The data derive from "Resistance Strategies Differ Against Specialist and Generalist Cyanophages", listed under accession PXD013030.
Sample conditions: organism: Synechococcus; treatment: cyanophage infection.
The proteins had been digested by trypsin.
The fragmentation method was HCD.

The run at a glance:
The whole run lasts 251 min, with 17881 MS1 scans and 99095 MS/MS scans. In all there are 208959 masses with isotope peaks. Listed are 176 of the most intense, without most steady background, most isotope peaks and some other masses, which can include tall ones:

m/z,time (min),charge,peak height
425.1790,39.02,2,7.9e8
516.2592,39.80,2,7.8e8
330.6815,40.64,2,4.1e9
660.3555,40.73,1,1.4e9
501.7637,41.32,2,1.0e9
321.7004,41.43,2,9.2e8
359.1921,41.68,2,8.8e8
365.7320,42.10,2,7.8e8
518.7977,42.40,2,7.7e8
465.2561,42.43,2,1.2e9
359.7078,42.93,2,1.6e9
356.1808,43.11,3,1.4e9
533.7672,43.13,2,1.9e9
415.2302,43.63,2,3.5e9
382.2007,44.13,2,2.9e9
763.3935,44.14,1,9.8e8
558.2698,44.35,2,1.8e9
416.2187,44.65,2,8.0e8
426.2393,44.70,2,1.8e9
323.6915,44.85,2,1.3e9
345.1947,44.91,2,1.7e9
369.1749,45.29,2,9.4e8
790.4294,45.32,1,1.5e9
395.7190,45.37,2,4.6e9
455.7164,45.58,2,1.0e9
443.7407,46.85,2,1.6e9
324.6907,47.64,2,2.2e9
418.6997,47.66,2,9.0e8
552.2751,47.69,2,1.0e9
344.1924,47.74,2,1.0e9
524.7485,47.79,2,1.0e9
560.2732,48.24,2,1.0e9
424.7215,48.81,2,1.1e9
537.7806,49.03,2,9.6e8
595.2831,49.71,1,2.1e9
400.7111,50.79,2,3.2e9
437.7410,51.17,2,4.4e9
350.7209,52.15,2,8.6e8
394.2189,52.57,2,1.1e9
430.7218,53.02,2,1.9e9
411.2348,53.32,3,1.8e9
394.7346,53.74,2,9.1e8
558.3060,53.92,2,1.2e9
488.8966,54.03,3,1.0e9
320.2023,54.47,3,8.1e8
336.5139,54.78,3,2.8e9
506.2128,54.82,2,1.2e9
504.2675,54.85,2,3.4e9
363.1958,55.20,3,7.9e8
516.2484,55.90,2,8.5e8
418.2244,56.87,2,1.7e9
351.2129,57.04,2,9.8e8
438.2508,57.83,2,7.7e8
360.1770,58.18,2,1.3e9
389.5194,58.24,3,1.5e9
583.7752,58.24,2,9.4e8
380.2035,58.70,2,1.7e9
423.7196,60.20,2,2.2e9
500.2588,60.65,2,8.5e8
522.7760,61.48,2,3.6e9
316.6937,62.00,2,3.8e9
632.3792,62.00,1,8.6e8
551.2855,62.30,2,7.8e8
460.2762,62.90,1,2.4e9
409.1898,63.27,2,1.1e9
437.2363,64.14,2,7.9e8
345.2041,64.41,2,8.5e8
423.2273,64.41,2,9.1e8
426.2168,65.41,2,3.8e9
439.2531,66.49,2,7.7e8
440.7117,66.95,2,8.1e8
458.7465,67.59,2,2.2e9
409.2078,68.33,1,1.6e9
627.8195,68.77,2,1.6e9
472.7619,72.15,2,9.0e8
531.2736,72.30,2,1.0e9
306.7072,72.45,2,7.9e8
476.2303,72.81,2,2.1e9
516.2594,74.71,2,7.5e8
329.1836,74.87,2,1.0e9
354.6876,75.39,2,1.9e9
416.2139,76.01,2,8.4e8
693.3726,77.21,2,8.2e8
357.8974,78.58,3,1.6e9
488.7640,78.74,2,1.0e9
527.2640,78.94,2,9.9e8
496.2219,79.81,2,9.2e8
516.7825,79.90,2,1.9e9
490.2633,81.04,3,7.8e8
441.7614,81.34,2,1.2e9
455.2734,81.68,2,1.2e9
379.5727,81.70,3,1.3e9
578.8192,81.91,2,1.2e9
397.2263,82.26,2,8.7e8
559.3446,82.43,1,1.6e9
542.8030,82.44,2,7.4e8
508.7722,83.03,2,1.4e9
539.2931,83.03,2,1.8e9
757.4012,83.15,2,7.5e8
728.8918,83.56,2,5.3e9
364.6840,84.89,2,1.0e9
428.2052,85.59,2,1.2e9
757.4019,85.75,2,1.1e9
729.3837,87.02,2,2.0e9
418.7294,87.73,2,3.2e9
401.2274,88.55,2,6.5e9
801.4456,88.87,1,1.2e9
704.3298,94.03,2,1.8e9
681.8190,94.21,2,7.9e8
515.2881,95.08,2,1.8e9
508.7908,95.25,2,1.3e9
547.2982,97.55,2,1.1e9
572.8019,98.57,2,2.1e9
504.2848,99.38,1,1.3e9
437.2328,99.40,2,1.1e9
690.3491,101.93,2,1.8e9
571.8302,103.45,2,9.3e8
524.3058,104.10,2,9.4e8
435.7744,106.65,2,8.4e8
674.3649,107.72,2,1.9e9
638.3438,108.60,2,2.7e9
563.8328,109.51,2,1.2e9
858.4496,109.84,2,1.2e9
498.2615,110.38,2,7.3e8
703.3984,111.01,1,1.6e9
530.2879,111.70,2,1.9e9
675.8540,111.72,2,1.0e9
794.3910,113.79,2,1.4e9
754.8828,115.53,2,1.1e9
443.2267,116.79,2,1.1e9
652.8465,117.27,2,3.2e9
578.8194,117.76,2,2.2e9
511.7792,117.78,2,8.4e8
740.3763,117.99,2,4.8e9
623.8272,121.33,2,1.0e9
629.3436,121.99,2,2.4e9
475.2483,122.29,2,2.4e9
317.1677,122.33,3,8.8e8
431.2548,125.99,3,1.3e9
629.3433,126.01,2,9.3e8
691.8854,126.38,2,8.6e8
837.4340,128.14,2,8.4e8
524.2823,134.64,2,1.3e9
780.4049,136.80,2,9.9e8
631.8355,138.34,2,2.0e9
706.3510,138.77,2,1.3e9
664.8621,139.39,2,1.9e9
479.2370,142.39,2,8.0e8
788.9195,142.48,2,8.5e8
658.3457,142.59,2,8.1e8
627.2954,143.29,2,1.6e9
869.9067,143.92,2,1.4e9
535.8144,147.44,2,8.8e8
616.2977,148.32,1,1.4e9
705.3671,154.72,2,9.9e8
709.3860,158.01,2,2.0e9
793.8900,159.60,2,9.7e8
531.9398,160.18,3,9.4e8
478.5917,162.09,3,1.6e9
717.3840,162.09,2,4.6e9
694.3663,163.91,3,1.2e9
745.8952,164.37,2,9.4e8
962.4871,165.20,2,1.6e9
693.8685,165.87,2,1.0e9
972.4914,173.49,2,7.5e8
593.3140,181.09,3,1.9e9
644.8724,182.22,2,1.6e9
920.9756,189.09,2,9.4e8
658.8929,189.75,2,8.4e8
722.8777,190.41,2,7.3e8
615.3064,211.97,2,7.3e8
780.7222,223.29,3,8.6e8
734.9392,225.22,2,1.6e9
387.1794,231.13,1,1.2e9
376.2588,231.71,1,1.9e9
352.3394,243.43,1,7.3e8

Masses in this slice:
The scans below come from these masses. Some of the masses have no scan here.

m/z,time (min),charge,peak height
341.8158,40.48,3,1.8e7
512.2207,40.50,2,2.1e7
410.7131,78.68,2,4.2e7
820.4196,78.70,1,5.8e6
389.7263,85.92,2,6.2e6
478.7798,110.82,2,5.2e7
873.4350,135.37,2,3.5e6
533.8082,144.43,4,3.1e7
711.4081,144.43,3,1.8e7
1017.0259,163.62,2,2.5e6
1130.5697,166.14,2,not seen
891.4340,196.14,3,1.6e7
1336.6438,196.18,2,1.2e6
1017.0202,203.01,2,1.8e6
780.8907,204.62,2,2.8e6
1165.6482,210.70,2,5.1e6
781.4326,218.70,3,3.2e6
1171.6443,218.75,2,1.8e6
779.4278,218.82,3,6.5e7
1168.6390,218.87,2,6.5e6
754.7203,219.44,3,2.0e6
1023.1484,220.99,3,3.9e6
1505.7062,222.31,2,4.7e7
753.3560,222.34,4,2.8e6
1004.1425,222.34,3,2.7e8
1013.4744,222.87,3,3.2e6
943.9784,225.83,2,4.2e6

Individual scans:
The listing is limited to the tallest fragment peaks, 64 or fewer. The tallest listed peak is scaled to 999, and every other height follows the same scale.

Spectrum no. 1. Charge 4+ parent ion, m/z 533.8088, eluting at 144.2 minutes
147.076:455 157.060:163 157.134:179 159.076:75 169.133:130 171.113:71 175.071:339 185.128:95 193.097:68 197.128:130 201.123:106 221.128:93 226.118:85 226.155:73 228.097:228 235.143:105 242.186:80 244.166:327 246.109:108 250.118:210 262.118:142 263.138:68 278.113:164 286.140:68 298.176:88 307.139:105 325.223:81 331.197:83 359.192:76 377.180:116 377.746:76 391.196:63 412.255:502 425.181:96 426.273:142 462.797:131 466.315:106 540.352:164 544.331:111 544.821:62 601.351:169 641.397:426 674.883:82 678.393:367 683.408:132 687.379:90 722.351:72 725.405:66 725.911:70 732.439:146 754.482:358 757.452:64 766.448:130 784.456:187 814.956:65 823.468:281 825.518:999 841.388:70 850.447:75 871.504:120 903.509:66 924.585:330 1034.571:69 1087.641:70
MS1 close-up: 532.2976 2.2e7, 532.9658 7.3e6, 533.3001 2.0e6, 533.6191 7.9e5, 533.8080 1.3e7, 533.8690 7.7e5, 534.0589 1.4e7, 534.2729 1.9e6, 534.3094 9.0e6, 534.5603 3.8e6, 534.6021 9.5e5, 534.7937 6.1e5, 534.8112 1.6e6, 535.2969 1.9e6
Peptide call: SSAIKPVTFNYVALTKPAPK (prob. 99%)
Explained peaks: a2 147.076; b2-18 157.060; internal-AI-28 157.134; internal-SA 159.076; internal-PV-28 169.133; internal-VA 171.113; b2 175.071; internal-AI 185.128; internal-PV 197.128; internal-VT 201.123; y2-18 226.155; b3-18 228.097; b5-18(2+) 235.143; internal-IK 242.186; y2 244.166; b3 246.109; internal-NY-28 250.118; internal-FN 262.118; internal-YV 263.138; internal-NY 278.113; y3-17 298.176; internal-KPV 325.223; a4 331.197; b4 359.192; internal-NYV 377.180; y7(2+) 377.746; y4 412.255; internal-FNY 425.181; internal-KPVT 426.273; y9(2+) 462.797; y5 540.352; y10(2+) 544.331; y11(2+) 601.351; y6 641.397; y12(2+) 674.883; b7 683.408; internal-PVTFNY 722.351; y13(2+) 725.405; y13(2+) 13C 725.911; y7 754.482; b8-18 766.448; b8 784.456; y15-17(2+) 814.956; y15(2+) 823.468; y8 825.518; y9 924.585; y10 1087.641

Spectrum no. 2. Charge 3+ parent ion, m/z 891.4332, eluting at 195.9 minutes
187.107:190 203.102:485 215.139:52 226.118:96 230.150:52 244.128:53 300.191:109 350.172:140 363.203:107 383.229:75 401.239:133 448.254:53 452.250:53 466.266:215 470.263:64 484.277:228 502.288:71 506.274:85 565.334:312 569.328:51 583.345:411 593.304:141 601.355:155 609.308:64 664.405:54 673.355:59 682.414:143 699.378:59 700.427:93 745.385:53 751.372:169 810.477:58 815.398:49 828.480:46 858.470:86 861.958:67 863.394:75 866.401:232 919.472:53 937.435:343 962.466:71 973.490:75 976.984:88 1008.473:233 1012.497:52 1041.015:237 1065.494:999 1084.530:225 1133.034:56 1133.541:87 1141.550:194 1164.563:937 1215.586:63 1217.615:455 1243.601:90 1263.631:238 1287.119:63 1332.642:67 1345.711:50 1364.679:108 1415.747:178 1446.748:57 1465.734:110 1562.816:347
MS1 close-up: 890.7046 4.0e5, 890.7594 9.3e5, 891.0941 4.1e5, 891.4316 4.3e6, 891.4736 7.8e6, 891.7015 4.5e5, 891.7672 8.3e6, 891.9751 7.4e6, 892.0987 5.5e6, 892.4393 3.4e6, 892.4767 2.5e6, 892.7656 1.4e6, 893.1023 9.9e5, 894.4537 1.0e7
Peptide call: VSGFNSGADDYLTKPFDLEELQAR (prob. 99%)
Explained peaks: b2 187.107; b3-18 226.118; b3 244.128; y10(2+) 609.308; y11(2+) 673.355; y6 745.385; y7 858.470; y14(2+) 861.958; y15(2+) 919.472; y8 973.490; y16(2+) 976.984; y17(2+) 1012.497; y18(2+) 1041.015; y19(2+) 1084.530; y20-17(2+) 1133.034; y20-17(2+) 13C 1133.541; y20(2+) 1141.550; y10 1217.615; y22(2+) 1243.601; y23(2+) 1287.119; y11 1345.711; y12 1446.748

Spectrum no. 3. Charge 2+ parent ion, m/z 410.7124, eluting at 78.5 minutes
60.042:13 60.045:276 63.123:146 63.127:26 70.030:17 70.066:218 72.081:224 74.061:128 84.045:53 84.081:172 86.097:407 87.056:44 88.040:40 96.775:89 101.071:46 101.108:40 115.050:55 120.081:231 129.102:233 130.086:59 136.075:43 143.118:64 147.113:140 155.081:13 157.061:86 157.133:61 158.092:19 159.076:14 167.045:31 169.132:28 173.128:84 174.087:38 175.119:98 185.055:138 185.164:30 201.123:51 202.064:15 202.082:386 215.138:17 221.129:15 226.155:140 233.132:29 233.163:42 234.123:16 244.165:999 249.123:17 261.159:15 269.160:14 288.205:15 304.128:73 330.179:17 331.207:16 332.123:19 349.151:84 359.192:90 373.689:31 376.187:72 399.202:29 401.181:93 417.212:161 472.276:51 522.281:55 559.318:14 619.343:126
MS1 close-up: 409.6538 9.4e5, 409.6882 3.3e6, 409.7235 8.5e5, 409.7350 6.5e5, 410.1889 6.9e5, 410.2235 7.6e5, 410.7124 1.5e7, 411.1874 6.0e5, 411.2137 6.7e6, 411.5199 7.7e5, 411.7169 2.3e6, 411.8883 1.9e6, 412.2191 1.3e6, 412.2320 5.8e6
Peptide call: SNFIDPK (prob. 98%)
Explained peaks: a1 60.045; imm P 70.066; imm K-17 84.081; imm L/I 86.097; imm N 87.056; imm D 88.040; imm K 101.108; imm F 120.081; y1-18 129.102; y1-17 130.086; y1 147.113; a2 174.087; b2-17 185.055; b2 202.082; y2-18 226.155; internal-FI-28 233.163; y2 244.165; internal-FI 261.159; b3-17 332.123; b3 349.151; y3 359.192; internal-FID 376.187; y4 472.276; y5 619.343

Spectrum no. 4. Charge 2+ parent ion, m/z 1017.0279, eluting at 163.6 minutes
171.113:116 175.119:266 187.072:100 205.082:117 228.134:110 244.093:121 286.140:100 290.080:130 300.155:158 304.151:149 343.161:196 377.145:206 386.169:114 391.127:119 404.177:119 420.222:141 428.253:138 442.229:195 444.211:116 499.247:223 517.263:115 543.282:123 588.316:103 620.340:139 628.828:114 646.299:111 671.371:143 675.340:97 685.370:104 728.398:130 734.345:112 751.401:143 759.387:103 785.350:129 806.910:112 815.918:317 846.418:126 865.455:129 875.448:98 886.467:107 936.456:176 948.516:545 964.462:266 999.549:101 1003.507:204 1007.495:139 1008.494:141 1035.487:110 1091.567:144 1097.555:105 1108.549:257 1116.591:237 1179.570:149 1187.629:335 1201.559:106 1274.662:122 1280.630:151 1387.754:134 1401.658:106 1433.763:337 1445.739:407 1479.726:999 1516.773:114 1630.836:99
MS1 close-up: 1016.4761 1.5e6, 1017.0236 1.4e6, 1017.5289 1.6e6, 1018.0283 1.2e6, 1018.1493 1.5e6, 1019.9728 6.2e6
Peptide call: TSNTITKEQLASLGGEVVGE (prob. 99%)
Explained peaks: y2-18 187.072; y2 205.082; internal-LGG 228.134; internal-GGE 244.093; y3-18 286.140; y3 304.151; internal-GGEV 343.161; b4-18 386.169; b4 404.177; internal-EQLA 442.229; b5-18 499.247; b5 517.263; b12-18(2+) 628.828; y7 646.299; b13-18(2+) 685.370; b7-18 728.398; b15(2+) 751.401; y8 759.387; b16-18(2+) 806.910; b16(2+) 815.918; y9 846.418; b17(2+) 865.455; b8 875.448; b9 1003.507; b10 1116.591; b11 1187.629; b12 1274.662; b13 1387.754; y15 1516.773; b16 1630.836

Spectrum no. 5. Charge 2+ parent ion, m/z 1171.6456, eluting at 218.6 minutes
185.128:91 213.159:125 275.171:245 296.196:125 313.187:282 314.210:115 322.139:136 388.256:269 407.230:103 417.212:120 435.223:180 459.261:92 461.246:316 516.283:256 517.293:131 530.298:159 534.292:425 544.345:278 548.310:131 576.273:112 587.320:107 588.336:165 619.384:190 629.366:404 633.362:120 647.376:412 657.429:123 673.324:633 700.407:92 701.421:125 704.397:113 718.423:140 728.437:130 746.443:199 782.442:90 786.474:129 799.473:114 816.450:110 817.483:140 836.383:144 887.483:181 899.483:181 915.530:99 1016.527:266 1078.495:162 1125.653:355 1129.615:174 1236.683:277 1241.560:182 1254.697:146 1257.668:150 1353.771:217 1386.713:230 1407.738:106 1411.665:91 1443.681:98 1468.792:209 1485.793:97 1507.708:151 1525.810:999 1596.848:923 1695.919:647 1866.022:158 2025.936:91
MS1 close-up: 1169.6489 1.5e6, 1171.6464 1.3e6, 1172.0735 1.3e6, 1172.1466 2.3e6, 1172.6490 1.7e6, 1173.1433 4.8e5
Peptide call: LVTYGIVAGDVT[Formyl]PIEEIGVIGAK (prob. 90%)
Explained peaks: b2 213.159; y3 275.171; b3-18 296.196; b3 314.210; internal-TYG 322.139; y4 388.256; internal-TYGI 435.223; b4-18 459.261; b5-18 516.283; b5 534.292; y6 544.345; a6 619.384; b6-18 629.366; b6 647.376; y7 657.429; b7-18 728.437; b7 746.443; y8 786.474; b8-18 799.473; b8 817.483; y11 1125.653; y12-18 1236.683; y12 1254.697; y13 1353.771; y14 1468.792; y15 1525.810; y16 1596.848; y17 1695.919; y19 1866.022

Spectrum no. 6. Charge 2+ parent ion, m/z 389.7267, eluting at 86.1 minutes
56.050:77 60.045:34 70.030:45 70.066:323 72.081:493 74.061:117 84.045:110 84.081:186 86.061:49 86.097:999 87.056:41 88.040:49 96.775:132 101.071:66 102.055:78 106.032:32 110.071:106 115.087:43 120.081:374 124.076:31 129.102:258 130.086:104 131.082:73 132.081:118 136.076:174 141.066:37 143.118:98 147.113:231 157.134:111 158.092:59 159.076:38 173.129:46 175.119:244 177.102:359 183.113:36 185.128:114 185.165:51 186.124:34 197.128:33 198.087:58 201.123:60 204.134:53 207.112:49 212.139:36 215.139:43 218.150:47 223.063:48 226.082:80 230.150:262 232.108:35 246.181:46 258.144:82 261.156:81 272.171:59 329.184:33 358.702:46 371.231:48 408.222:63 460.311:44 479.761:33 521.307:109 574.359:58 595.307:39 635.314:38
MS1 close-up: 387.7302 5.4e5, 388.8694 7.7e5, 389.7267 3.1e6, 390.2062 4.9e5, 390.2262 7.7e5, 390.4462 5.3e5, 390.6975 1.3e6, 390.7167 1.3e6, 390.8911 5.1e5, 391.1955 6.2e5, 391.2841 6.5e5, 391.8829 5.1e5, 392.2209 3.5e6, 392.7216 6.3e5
Peptide call: [Carbamidomethyl]-TVIFGGK (prob. 75%); alternatively something unlisted (prob. 25%)
Explained peaks: imm V 72.081; imm T 74.061; imm K-17 84.081; imm L/I 86.097; imm F 120.081; y1-18 129.102; y1-17 130.086; a1 131.082; y1 147.113; b1 159.076; y2-18 186.124; y2 204.134; a2 230.150; b2 258.144; y3 261.156; b3 371.231; y4 408.222; y5 521.307

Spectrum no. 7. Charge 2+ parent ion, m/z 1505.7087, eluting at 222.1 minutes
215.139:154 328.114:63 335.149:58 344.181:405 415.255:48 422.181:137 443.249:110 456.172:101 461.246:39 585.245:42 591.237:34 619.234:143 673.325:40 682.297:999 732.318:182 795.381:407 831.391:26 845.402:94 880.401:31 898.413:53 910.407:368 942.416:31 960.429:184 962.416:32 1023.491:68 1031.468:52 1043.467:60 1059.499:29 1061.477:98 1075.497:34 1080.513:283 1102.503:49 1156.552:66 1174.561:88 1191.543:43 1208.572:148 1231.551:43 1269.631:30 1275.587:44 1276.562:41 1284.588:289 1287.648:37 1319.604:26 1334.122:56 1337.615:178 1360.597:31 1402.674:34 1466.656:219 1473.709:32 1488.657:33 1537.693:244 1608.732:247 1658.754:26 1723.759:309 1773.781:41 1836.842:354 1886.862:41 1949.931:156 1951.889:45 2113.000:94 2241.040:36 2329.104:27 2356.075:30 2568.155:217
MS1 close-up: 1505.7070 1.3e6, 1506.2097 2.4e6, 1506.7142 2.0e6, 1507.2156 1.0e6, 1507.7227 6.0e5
Peptide call: TIEVPDDQYILDAAEEQGIDLPYSC[Carbamidomethyl]R (prob. 99%)
Explained peaks: b2 215.139; internal-PDD 328.114; y2 335.149; b3 344.181; a4 415.255; y3 422.181; b4 443.249; internal-PDDQ 456.172; y4 585.245; internal-PDDQY 619.234; y5 682.297; internal-PDDQYI 732.318; y6 795.381; b8-18 880.401; b8 898.413; y7 910.407; y8 1023.491; b9-18 1043.467; b9 1061.477; y9 1080.513; b10-18 1156.552; b10 1174.561; y10-17 1191.543; y10 1208.572; b11-18 1269.631; y22(2+) 1284.588; b11 1287.648; y11-18 1319.604; y23(2+) 1334.122; y11 1337.615; b12 1402.674; y12 1466.656; b13 1473.709; y13 1537.693; y14 1608.732; y15 1723.759; y16 1836.842; y17 1949.931; y18 2113.000; y19 2241.040; b21 2329.104; y20 2356.075; y22 2568.155

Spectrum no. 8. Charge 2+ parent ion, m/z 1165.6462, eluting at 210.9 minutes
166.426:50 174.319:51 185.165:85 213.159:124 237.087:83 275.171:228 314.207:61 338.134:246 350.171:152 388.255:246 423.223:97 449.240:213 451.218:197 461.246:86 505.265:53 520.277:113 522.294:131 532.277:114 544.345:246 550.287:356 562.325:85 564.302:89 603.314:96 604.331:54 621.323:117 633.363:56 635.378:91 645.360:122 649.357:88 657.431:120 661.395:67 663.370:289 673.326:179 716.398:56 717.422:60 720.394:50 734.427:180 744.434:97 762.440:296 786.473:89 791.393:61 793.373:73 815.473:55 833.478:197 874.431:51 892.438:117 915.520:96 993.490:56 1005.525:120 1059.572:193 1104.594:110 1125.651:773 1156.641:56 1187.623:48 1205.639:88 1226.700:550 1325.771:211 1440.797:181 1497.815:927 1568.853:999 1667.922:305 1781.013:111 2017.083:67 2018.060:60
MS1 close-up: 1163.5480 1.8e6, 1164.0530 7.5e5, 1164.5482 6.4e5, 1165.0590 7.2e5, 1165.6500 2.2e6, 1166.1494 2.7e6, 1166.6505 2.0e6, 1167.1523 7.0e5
Peptide call: not identified

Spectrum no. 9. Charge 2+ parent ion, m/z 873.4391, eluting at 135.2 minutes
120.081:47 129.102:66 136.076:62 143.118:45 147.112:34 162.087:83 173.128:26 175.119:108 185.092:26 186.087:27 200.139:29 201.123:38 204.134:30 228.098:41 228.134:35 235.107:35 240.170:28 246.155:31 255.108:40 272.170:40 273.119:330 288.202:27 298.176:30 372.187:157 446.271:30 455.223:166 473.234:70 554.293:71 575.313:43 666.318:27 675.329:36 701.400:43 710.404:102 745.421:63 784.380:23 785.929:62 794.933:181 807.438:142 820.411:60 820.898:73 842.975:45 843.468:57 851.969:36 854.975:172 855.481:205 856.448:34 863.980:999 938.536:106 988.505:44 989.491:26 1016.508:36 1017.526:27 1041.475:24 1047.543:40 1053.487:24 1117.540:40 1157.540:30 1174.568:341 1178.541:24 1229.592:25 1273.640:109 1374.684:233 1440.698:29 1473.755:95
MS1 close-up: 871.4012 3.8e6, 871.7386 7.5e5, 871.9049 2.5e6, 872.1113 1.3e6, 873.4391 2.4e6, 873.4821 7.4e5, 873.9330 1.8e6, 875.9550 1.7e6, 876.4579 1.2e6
Peptide call: [Carbamidomethyl]-SQVTVGENEGIESALR (prob. 75%); alternatively something unlisted (prob. 25%)
Explained peaks: y1 175.119; b2-18 255.108; b2 273.119; y2 288.202; b3 372.187; y4 446.271; b4-18 455.223; b4 473.234; b5-18 554.293; y5 575.313; y7 745.421; y8-18 856.448; y9 988.505; y10 1117.540; y11-17 1157.540; y11 1174.568; y12 1273.640; y13 1374.684; y14 1473.755

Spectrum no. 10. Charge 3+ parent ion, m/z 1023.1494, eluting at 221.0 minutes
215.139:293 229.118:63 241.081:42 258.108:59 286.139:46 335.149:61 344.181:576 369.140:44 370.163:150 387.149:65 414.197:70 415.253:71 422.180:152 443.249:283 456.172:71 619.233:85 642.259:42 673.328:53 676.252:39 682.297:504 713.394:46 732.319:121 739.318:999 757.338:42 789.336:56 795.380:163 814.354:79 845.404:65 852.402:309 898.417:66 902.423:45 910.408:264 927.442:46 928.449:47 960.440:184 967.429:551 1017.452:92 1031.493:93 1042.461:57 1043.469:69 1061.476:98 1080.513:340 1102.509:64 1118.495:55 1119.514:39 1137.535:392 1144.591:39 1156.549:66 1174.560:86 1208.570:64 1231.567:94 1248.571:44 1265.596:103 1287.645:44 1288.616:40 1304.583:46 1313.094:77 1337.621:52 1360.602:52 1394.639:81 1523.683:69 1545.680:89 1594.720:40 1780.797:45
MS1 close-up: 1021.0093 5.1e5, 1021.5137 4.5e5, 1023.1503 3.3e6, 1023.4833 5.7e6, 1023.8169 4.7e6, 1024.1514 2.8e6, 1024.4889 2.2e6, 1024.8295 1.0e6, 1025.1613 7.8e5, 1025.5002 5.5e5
Peptide call: unidentified

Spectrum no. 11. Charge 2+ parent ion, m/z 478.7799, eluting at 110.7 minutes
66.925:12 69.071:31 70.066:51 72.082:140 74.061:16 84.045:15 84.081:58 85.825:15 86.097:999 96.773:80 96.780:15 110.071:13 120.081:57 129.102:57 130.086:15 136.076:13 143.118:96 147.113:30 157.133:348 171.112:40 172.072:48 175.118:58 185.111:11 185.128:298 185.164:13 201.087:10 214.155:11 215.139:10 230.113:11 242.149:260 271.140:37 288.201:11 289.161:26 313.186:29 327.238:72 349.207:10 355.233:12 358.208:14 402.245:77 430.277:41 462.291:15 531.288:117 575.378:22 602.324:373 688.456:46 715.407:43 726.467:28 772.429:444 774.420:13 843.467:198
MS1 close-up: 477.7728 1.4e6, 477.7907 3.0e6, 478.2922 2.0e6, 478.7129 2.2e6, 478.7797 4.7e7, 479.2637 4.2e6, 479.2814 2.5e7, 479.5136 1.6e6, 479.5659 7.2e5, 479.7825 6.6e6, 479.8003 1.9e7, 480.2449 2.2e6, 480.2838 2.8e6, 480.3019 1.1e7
Peptide call: IAGLAEINR (prob. 99%)
Explained peaks: imm E-18 84.045; imm L/I 86.097; internal-GL-28 143.118; a2 157.133; internal-GL 171.112; y1 175.118; b2 185.128; internal-AE 201.087; a3 214.155; b3 242.149; y2 289.161; internal-AGLA 313.186; a4 327.238; b4 355.233; y6(2+) 358.208; y3 402.245; y4 531.288; y5 602.324; y6 715.407; y7 772.429; y8 843.467

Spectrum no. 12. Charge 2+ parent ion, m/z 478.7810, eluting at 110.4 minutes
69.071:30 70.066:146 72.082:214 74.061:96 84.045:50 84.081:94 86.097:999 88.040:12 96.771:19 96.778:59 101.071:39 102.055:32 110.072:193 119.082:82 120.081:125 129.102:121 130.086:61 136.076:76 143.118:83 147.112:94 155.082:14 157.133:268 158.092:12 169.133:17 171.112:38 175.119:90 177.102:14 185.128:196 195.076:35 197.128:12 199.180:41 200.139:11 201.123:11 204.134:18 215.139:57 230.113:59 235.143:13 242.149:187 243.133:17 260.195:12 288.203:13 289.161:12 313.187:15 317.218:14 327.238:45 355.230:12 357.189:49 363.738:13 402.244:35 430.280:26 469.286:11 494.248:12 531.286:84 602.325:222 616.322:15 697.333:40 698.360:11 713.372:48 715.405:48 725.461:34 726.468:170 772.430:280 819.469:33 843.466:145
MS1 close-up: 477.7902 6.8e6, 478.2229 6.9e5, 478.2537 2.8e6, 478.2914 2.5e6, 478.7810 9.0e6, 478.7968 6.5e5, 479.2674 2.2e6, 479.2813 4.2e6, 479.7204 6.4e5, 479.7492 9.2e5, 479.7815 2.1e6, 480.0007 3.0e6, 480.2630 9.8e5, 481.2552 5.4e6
The same precursor as scan 11 and at about the same time. Shared peaks include that scan's y1, y2, y3, y4, y5, y6, y7 and y8.
Peptide call: IAGLAEINR (prob. 99%)
Explained peaks: imm E-18 84.045; imm L/I 86.097; imm E 102.055; internal-GL-28 143.118; a2 157.133; y1-17 158.092; internal-GL 171.112; y1 175.119; b2 185.128; internal-EI-28 215.139; b3 242.149; internal-EI 243.133; y2 289.161; internal-AGLA 313.187; a4 327.238; b4 355.230; y3 402.244; y4 531.286; y5 602.325; y6 715.405; y7 772.430; y8 843.466

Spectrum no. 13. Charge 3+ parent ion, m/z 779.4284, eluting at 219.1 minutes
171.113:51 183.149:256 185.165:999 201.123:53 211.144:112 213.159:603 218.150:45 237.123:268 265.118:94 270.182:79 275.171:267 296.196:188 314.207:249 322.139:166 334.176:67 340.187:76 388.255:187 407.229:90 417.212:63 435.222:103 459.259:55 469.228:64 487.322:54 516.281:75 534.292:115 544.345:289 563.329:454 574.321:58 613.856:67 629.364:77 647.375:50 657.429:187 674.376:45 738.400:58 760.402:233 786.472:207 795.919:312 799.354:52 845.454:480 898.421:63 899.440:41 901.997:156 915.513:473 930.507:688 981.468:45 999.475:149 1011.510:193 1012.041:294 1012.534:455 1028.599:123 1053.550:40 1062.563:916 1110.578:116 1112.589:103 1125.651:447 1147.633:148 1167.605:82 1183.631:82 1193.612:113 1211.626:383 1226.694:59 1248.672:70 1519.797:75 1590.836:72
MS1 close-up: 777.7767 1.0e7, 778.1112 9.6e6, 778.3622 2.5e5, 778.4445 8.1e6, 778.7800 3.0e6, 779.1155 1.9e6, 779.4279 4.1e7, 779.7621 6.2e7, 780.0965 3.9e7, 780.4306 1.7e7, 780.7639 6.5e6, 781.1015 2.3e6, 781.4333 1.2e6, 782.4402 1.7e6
Against scan 5, this peptide measures about 6.01 Da lighter. Recurring here: scan 5's b5, b6, y3, y4, y6, y7, y8 and y11. Shifted by that mass: that scan's y15 to 1519.797, y16 to 1590.836.
Peptide call: LVTYGIVAGDVTPIEEIGVIGAK, carrying a sodium ion in place of a proton (+21.982 Da) at an undetermined site (prob. 90%)
Explained peaks: internal-GI 171.113; internal-PI-28 183.149; a2 185.165; y2-17 201.123; internal-PI 211.144; b2 213.159; y2 218.150; internal-TY-28 237.123; internal-TY 265.118; internal-GIV 270.182; y3 275.171; b3-18 296.196; b3 314.207; internal-TYG 322.139; internal-YGI 334.176; internal-PIE 340.187; y4 388.255; internal-TYGI 435.222; b4-18 459.259; internal-PIEE 469.228; y5 487.322; b5-18 516.281; b5 534.292; y6 544.345; y11(2+) 563.329; y12(2+) 613.856; b6-18 629.364; b6 647.375; y7 657.429; y15(2+) 760.402; y8 786.472; y16(2+) 795.919; y17(2+) 845.454; y18(2+) 901.997; y9 915.513; y19(2+) 930.507; b10 1011.510; y20(2+) 1012.041; y20(2+) 13C 1012.534; y10 1028.599; y21-18(2+) 1053.550; y21(2+) 1062.563; b11 1110.578; y11 1125.651; a12 1183.631; b12-18 1193.612; b12 1211.626; y12 1226.694; y15 1519.797; y16 1590.836

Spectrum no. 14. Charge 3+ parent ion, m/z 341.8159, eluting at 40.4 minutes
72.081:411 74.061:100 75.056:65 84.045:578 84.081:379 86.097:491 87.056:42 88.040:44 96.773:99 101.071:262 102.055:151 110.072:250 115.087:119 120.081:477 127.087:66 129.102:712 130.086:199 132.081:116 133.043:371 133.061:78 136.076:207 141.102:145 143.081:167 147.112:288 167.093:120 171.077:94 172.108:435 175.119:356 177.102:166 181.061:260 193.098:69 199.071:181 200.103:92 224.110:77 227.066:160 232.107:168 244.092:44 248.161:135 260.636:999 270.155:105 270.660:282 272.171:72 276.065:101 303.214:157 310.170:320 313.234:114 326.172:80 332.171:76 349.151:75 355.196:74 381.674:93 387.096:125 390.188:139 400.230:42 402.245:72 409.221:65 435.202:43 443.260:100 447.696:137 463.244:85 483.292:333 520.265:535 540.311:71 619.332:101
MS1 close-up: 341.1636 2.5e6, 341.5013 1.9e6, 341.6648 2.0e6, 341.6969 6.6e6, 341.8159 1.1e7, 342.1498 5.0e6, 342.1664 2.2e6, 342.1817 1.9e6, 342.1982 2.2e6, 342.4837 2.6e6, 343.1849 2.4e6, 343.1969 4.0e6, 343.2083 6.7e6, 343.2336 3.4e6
Peptide call: EDC[Carbamidomethyl]VGC[Carbamidomethyl]KR (prob. 99%)
Explained peaks: imm V 72.081; imm E-18 84.045; imm K-17 84.081; imm D 88.040; a1 102.055; imm C(cam) 133.043; y1 175.119; b2-18 227.066; y4(2+) 260.636; y2 303.214; y5(2+) 310.170; y6-17(2+) 381.674; b3-18 387.096; y6(2+) 390.188; y7(2+) 447.696; y3 463.244; y4 520.265; y5 619.332

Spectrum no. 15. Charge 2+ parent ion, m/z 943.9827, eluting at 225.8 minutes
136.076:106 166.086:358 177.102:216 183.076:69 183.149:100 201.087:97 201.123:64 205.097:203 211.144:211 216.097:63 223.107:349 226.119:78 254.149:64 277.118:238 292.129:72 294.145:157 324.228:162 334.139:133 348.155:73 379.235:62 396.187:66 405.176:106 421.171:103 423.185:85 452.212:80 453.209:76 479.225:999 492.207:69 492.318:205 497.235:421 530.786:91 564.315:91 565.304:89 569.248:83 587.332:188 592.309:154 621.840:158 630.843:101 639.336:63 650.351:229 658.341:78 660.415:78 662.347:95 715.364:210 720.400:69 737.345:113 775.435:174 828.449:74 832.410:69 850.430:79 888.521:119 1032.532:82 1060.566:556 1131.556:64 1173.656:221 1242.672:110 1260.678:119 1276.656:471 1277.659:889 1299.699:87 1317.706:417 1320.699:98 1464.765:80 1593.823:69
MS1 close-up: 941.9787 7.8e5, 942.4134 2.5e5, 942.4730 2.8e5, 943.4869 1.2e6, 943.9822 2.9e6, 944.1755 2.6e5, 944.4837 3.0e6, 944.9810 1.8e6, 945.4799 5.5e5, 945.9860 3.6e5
Peptide call: IPIPAPADLGDLSGFEAGF (prob. 98%)
Explained peaks: y1 166.086; a2 183.149; y2-18 205.097; b2 211.144; y2 223.107; internal-SGF 292.129; y3 294.145; b3 324.228; internal-GFE 334.139; internal-FEA 348.155; internal-PIPA 379.235; y4-18 405.176; internal-SGFE 421.171; y4 423.185; internal-PAPAD 452.212; b5 492.318; b8 775.435; b9 888.521; b11 1060.566; b12 1173.656; b13-18 1242.672; b13 1260.678; b14-18 1299.699; b14 1317.706; b15 1464.765; b16 1593.823

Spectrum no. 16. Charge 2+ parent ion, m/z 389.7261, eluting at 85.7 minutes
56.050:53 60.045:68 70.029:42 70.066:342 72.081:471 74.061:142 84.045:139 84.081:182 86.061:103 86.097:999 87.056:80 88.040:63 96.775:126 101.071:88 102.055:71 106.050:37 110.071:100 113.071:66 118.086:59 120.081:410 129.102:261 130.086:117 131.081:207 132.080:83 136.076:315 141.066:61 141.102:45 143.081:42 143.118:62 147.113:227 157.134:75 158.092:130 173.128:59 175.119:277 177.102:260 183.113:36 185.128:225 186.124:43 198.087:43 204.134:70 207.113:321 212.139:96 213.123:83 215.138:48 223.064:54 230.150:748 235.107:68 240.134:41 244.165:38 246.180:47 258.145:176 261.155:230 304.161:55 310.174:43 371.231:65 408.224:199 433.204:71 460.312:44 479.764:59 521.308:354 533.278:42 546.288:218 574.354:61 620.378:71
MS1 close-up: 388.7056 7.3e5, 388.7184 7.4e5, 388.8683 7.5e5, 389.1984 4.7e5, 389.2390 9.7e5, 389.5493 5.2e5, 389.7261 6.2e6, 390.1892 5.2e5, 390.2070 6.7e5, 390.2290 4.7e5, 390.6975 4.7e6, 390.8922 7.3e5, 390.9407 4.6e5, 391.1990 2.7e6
Peptide call: [Carbamidomethyl]-TVIFGGK (prob. 85%); alternatively something unlisted (prob. 15%)
Explained peaks: imm V 72.081; imm T 74.061; imm K-17 84.081; imm L/I 86.097; imm F 120.081; y1-18 129.102; y1-17 130.086; a1 131.081; y1 147.113; y2-18 186.124; y2 204.134; a2 230.150; b2-18 240.134; b2 258.145; y3 261.155; b3 371.231; y4 408.224; y5 521.308; y6 620.378

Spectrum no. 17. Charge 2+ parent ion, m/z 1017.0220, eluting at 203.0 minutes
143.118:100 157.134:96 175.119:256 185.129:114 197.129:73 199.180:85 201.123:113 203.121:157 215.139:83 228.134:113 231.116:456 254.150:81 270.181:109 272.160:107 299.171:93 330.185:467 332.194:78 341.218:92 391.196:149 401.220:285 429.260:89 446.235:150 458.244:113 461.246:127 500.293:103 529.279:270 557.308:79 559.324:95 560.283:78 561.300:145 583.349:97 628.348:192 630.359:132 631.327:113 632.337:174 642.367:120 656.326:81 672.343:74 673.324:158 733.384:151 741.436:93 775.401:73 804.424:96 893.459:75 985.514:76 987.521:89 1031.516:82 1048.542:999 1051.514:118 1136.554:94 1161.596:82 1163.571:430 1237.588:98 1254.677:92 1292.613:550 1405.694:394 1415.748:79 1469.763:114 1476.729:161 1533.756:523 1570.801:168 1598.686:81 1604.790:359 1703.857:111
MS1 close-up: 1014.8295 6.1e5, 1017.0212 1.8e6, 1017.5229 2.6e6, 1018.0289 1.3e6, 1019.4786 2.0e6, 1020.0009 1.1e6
Peptide call: VMVVAGALEDPFATAGLSER (prob. 99%)
Explained peaks: internal-AL-28 157.134; y1 175.119; internal-AL 185.129; internal-LS 201.123; a2 203.121; internal-VAG 228.134; b2 231.116; internal-VVA 270.181; internal-VAGA 299.171; b3 330.185; y3 391.196; internal-MVVA 401.220; b5 500.293; b6 557.308; y5 561.300; b7 628.348; y6 632.337; y7 733.384; b8 741.436; y8 804.424; y18-17(2+) 893.459; b10 985.514; y10-17 1031.516; y10 1048.542; y11 1163.571; y12 1292.613; y13 1405.694; y14 1476.729; y15 1533.756; y16 1604.790; y17 1703.857

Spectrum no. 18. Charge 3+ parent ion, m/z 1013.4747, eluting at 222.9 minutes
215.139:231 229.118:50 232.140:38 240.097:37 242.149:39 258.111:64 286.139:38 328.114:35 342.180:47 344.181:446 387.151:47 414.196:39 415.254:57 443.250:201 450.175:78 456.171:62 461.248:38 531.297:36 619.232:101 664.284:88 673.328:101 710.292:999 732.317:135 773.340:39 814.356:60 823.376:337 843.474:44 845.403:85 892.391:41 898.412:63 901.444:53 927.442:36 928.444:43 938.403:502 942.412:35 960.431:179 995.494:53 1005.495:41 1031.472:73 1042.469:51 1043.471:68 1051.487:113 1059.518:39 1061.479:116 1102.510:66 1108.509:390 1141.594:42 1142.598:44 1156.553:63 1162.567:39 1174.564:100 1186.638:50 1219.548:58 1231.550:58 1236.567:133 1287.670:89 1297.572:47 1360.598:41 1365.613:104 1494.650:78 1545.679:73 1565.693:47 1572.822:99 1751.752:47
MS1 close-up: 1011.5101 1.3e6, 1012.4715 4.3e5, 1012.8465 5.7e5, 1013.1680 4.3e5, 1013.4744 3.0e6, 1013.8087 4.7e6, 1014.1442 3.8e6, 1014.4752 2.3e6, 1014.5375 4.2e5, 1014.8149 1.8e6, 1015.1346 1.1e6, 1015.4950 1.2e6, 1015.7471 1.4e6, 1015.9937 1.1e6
Relative to scan 7, this peptide measures about 28.00 Da heavier. Shared peaks include scan 7's b2, b3, b4, b8, b9 and b10. Shifted by that mass: scan 7's y3 to 450.175, y5 to 710.292, y6 to 823.376, y7 to 938.403, y8 to 1051.487.
Peptide call: TIEVPDDQYILDAAEEQGIDLPYS[Formyl]C[Carbamidomethyl]R (prob. 90%)
Explained peaks: b2 215.139; internal-EV 229.118; internal-GID 286.139; internal-PDD 328.114; b3 344.181; internal-EEQ 387.151; internal-QGID 414.196; a4 415.254; b4 443.250; y3 450.175; internal-PDDQ 456.171; internal-PDDQY 619.232; y5 710.292; internal-PDDQYI 732.317; y6 823.376; b8 898.412; y7 938.403; b9-18 1043.471; y8 1051.487; b9 1061.479; y9 1108.509; b10-18 1156.553; b10 1174.564; y10-17 1219.548; y10 1236.567; y11 1365.613; y12 1494.650; y13 1565.693; y15 1751.752

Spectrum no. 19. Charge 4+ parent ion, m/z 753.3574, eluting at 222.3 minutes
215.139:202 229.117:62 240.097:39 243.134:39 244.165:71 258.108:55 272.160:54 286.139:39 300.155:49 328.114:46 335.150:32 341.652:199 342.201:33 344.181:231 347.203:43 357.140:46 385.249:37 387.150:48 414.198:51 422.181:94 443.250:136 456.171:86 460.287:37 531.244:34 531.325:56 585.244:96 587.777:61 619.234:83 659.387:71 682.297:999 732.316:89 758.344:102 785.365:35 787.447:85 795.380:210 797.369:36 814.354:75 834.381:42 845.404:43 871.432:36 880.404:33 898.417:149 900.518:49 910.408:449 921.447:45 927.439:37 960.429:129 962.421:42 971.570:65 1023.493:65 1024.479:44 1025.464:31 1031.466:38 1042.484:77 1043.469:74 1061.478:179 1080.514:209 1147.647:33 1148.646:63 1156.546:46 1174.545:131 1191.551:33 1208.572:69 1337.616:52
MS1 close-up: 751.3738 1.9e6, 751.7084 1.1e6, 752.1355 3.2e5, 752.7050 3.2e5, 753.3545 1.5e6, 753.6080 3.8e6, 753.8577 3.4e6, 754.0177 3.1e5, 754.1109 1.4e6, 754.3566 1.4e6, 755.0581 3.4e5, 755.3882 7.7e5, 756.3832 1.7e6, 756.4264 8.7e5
The same neutral mass as scan 7, at another charge and at about the same time. Recurring here: that scan's y4, y5, y6, y7, y8, y9, y10 and y11.
Peptide call: TIEVPDDQYILDAAEEQGIDLPYSC[Carbamidomethyl]R (prob. 99%)
Explained peaks: b2 215.139; internal-EV 229.117; internal-EQ-18 240.097; internal-IE 243.134; internal-EQ 258.108; internal-GID 286.139; internal-LDA 300.155; internal-PDD 328.114; y2 335.150; y5(2+) 341.652; internal-IEV 342.201; b3 344.181; internal-EEQ 387.150; internal-QGID 414.198; y3 422.181; b4 443.250; internal-PDDQ 456.171; y4 585.244; internal-PDDQY 619.234; y5 682.297; internal-PDDQYI 732.316; y6 795.380; b8-18 880.404; b8 898.417; y7 910.408; y8 1023.493; b9-18 1043.469; b9 1061.478; y9 1080.514; b10-18 1156.546; y10-17 1191.551; y10 1208.572; y11 1337.616

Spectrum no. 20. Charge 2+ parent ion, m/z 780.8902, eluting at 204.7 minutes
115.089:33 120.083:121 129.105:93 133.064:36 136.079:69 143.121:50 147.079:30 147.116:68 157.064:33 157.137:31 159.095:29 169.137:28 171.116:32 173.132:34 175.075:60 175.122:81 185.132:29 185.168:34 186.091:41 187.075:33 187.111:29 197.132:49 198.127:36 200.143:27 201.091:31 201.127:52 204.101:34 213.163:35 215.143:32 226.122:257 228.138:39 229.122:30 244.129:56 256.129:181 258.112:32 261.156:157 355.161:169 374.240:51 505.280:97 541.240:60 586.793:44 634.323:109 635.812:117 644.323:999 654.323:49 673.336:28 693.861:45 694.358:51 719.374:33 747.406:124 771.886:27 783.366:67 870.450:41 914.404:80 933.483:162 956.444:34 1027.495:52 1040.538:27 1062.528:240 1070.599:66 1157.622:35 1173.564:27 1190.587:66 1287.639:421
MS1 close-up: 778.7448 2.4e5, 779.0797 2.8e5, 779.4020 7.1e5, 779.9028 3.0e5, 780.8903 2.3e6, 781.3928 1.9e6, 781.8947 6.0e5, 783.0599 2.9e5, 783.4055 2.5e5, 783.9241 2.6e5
Peptide call: SSVPQEWLEMINK (prob. 99%)
Explained peaks: y2-17 244.129; b3-18 256.129; y2 261.156; internal-PQE 355.161; y3 374.240; y4 505.280; internal-PQEW 541.240; y9-18(2+) 586.793; y5 634.323; y10-17(2+) 635.812; y10(2+) 644.323; internal-PQEWL 654.323; y11(2+) 693.861; y11(2+) 13C 694.358; y6 747.406; prec-18(2+) 771.886; internal-PQEWLE 783.366; y7 933.483; y8 1062.528; y9-17 1173.564; y9 1190.587; y10 1287.639

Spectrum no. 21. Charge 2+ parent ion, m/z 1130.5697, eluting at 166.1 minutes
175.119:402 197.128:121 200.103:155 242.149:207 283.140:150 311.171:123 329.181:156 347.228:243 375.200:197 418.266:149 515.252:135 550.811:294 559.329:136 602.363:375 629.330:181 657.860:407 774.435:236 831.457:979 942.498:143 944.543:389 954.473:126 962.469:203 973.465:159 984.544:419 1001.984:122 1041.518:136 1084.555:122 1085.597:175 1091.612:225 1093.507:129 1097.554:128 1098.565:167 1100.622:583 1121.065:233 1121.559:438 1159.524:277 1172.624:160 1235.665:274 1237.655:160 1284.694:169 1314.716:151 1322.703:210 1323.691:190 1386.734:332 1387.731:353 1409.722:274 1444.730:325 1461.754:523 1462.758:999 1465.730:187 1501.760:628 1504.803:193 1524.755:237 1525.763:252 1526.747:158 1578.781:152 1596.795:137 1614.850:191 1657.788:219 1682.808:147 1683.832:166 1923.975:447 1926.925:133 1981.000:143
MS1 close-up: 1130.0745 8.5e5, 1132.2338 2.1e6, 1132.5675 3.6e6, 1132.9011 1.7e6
Peptide call: ISAVC[Carbamidomethyl]GELDVDGLRGDIVTNR with an M+1 precursor (prob. 60%); alternatively something unlisted (prob. 40%)
Explained peaks: y1 175.119; y10(2+) 550.811; y5 602.363; y12(2+) 657.860; y10 1100.622; prec-18(2+) 1121.065; prec-17(2+) 1121.559; b11 1159.524; y12 1314.716; b15-18 1524.755; b15-18 13C 1525.763; b16 1657.788

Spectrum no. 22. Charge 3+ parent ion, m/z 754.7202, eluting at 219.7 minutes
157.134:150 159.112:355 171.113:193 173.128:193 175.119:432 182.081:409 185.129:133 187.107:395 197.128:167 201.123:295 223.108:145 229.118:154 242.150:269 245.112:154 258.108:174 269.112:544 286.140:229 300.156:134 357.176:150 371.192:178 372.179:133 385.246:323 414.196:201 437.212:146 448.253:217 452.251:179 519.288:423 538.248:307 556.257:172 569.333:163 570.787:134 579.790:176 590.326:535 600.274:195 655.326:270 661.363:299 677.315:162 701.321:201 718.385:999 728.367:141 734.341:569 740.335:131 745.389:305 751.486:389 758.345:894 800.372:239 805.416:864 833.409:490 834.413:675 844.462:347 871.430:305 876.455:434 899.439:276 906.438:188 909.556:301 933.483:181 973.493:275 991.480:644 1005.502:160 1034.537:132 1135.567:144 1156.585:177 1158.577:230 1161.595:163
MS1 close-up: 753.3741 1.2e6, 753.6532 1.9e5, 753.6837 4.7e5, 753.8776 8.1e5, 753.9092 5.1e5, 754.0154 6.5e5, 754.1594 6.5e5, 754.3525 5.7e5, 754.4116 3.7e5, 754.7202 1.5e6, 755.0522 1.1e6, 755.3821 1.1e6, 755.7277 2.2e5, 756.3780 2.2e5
Peptide call: QLLQDFVEQGLDASGAAASSVR (prob. 99%)
Explained peaks: y1 175.119; b2 242.150; internal-GLD 286.140; internal-LDA 300.156; internal-LQD 357.176; internal-VEQG 414.196; y4 448.253; y5 519.288; y6 590.326; y7 661.363; y8 718.385; b6-17 728.367; b6 745.389; y9 805.416; b7 844.462; y10 876.455; b8 973.493; y11 991.480; b10 1158.577; y13 1161.595

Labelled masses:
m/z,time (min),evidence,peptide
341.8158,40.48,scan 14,EDC[Carbamidomethyl]VGC[Carbamidomethyl]KR
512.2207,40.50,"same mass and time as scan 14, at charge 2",EDC[Carbamidomethyl]VGC[Carbamidomethyl]KR
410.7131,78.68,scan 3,SNFIDPK
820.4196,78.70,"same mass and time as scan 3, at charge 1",SNFIDPK
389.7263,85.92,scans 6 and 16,[Carbamidomethyl]-TVIFGGK
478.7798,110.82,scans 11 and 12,IAGLAEINR
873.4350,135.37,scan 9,[Carbamidomethyl]-SQVTVGENEGIESALR (uncertain)
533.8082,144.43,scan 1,SSAIKPVTFNYVALTKPAPK
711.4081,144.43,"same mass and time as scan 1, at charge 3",SSAIKPVTFNYVALTKPAPK
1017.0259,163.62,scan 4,TSNTITKEQLASLGGEVVGE
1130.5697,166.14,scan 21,ISAVC[Carbamidomethyl]GELDVDGLRGDIVTNR with an M+1 precursor (uncertain)
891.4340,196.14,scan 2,VSGFNSGADDYLTKPFDLEELQAR
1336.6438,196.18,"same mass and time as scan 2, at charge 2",VSGFNSGADDYLTKPFDLEELQAR
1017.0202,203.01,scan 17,VMVVAGALEDPFATAGLSER
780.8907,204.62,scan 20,SSVPQEWLEMINK
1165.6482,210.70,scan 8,unknown
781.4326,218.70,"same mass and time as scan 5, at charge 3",LVTYGIVAGDVT[Formyl]PIEEIGVIGAK
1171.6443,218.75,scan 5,LVTYGIVAGDVT[Formyl]PIEEIGVIGAK
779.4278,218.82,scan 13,LVTYGIVAGDVTPIEEIGVIGAK with a sodium ion in place of a proton (+21.982 Da) (unlocalised)
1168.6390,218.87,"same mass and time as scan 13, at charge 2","LVTYGIVAGDVTPIEEIGVIGAK, carrying a sodium ion in place of a proton (+21.982 Da) at an undetermined site"
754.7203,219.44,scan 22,QLLQDFVEQGLDASGAAASSVR
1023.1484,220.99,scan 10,unknown
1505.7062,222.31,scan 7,TIEVPDDQYILDAAEEQGIDLPYSC[Carbamidomethyl]R
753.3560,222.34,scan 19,TIEVPDDQYILDAAEEQGIDLPYSC[Carbamidomethyl]R
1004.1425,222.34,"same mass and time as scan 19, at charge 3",TIEVPDDQYILDAAEEQGIDLPYSC[Carbamidomethyl]R
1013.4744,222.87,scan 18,TIEVPDDQYILDAAEEQGIDLPYS[Formyl]C[Carbamidomethyl]R
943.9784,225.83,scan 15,IPIPAPADLGDLSGFEAGF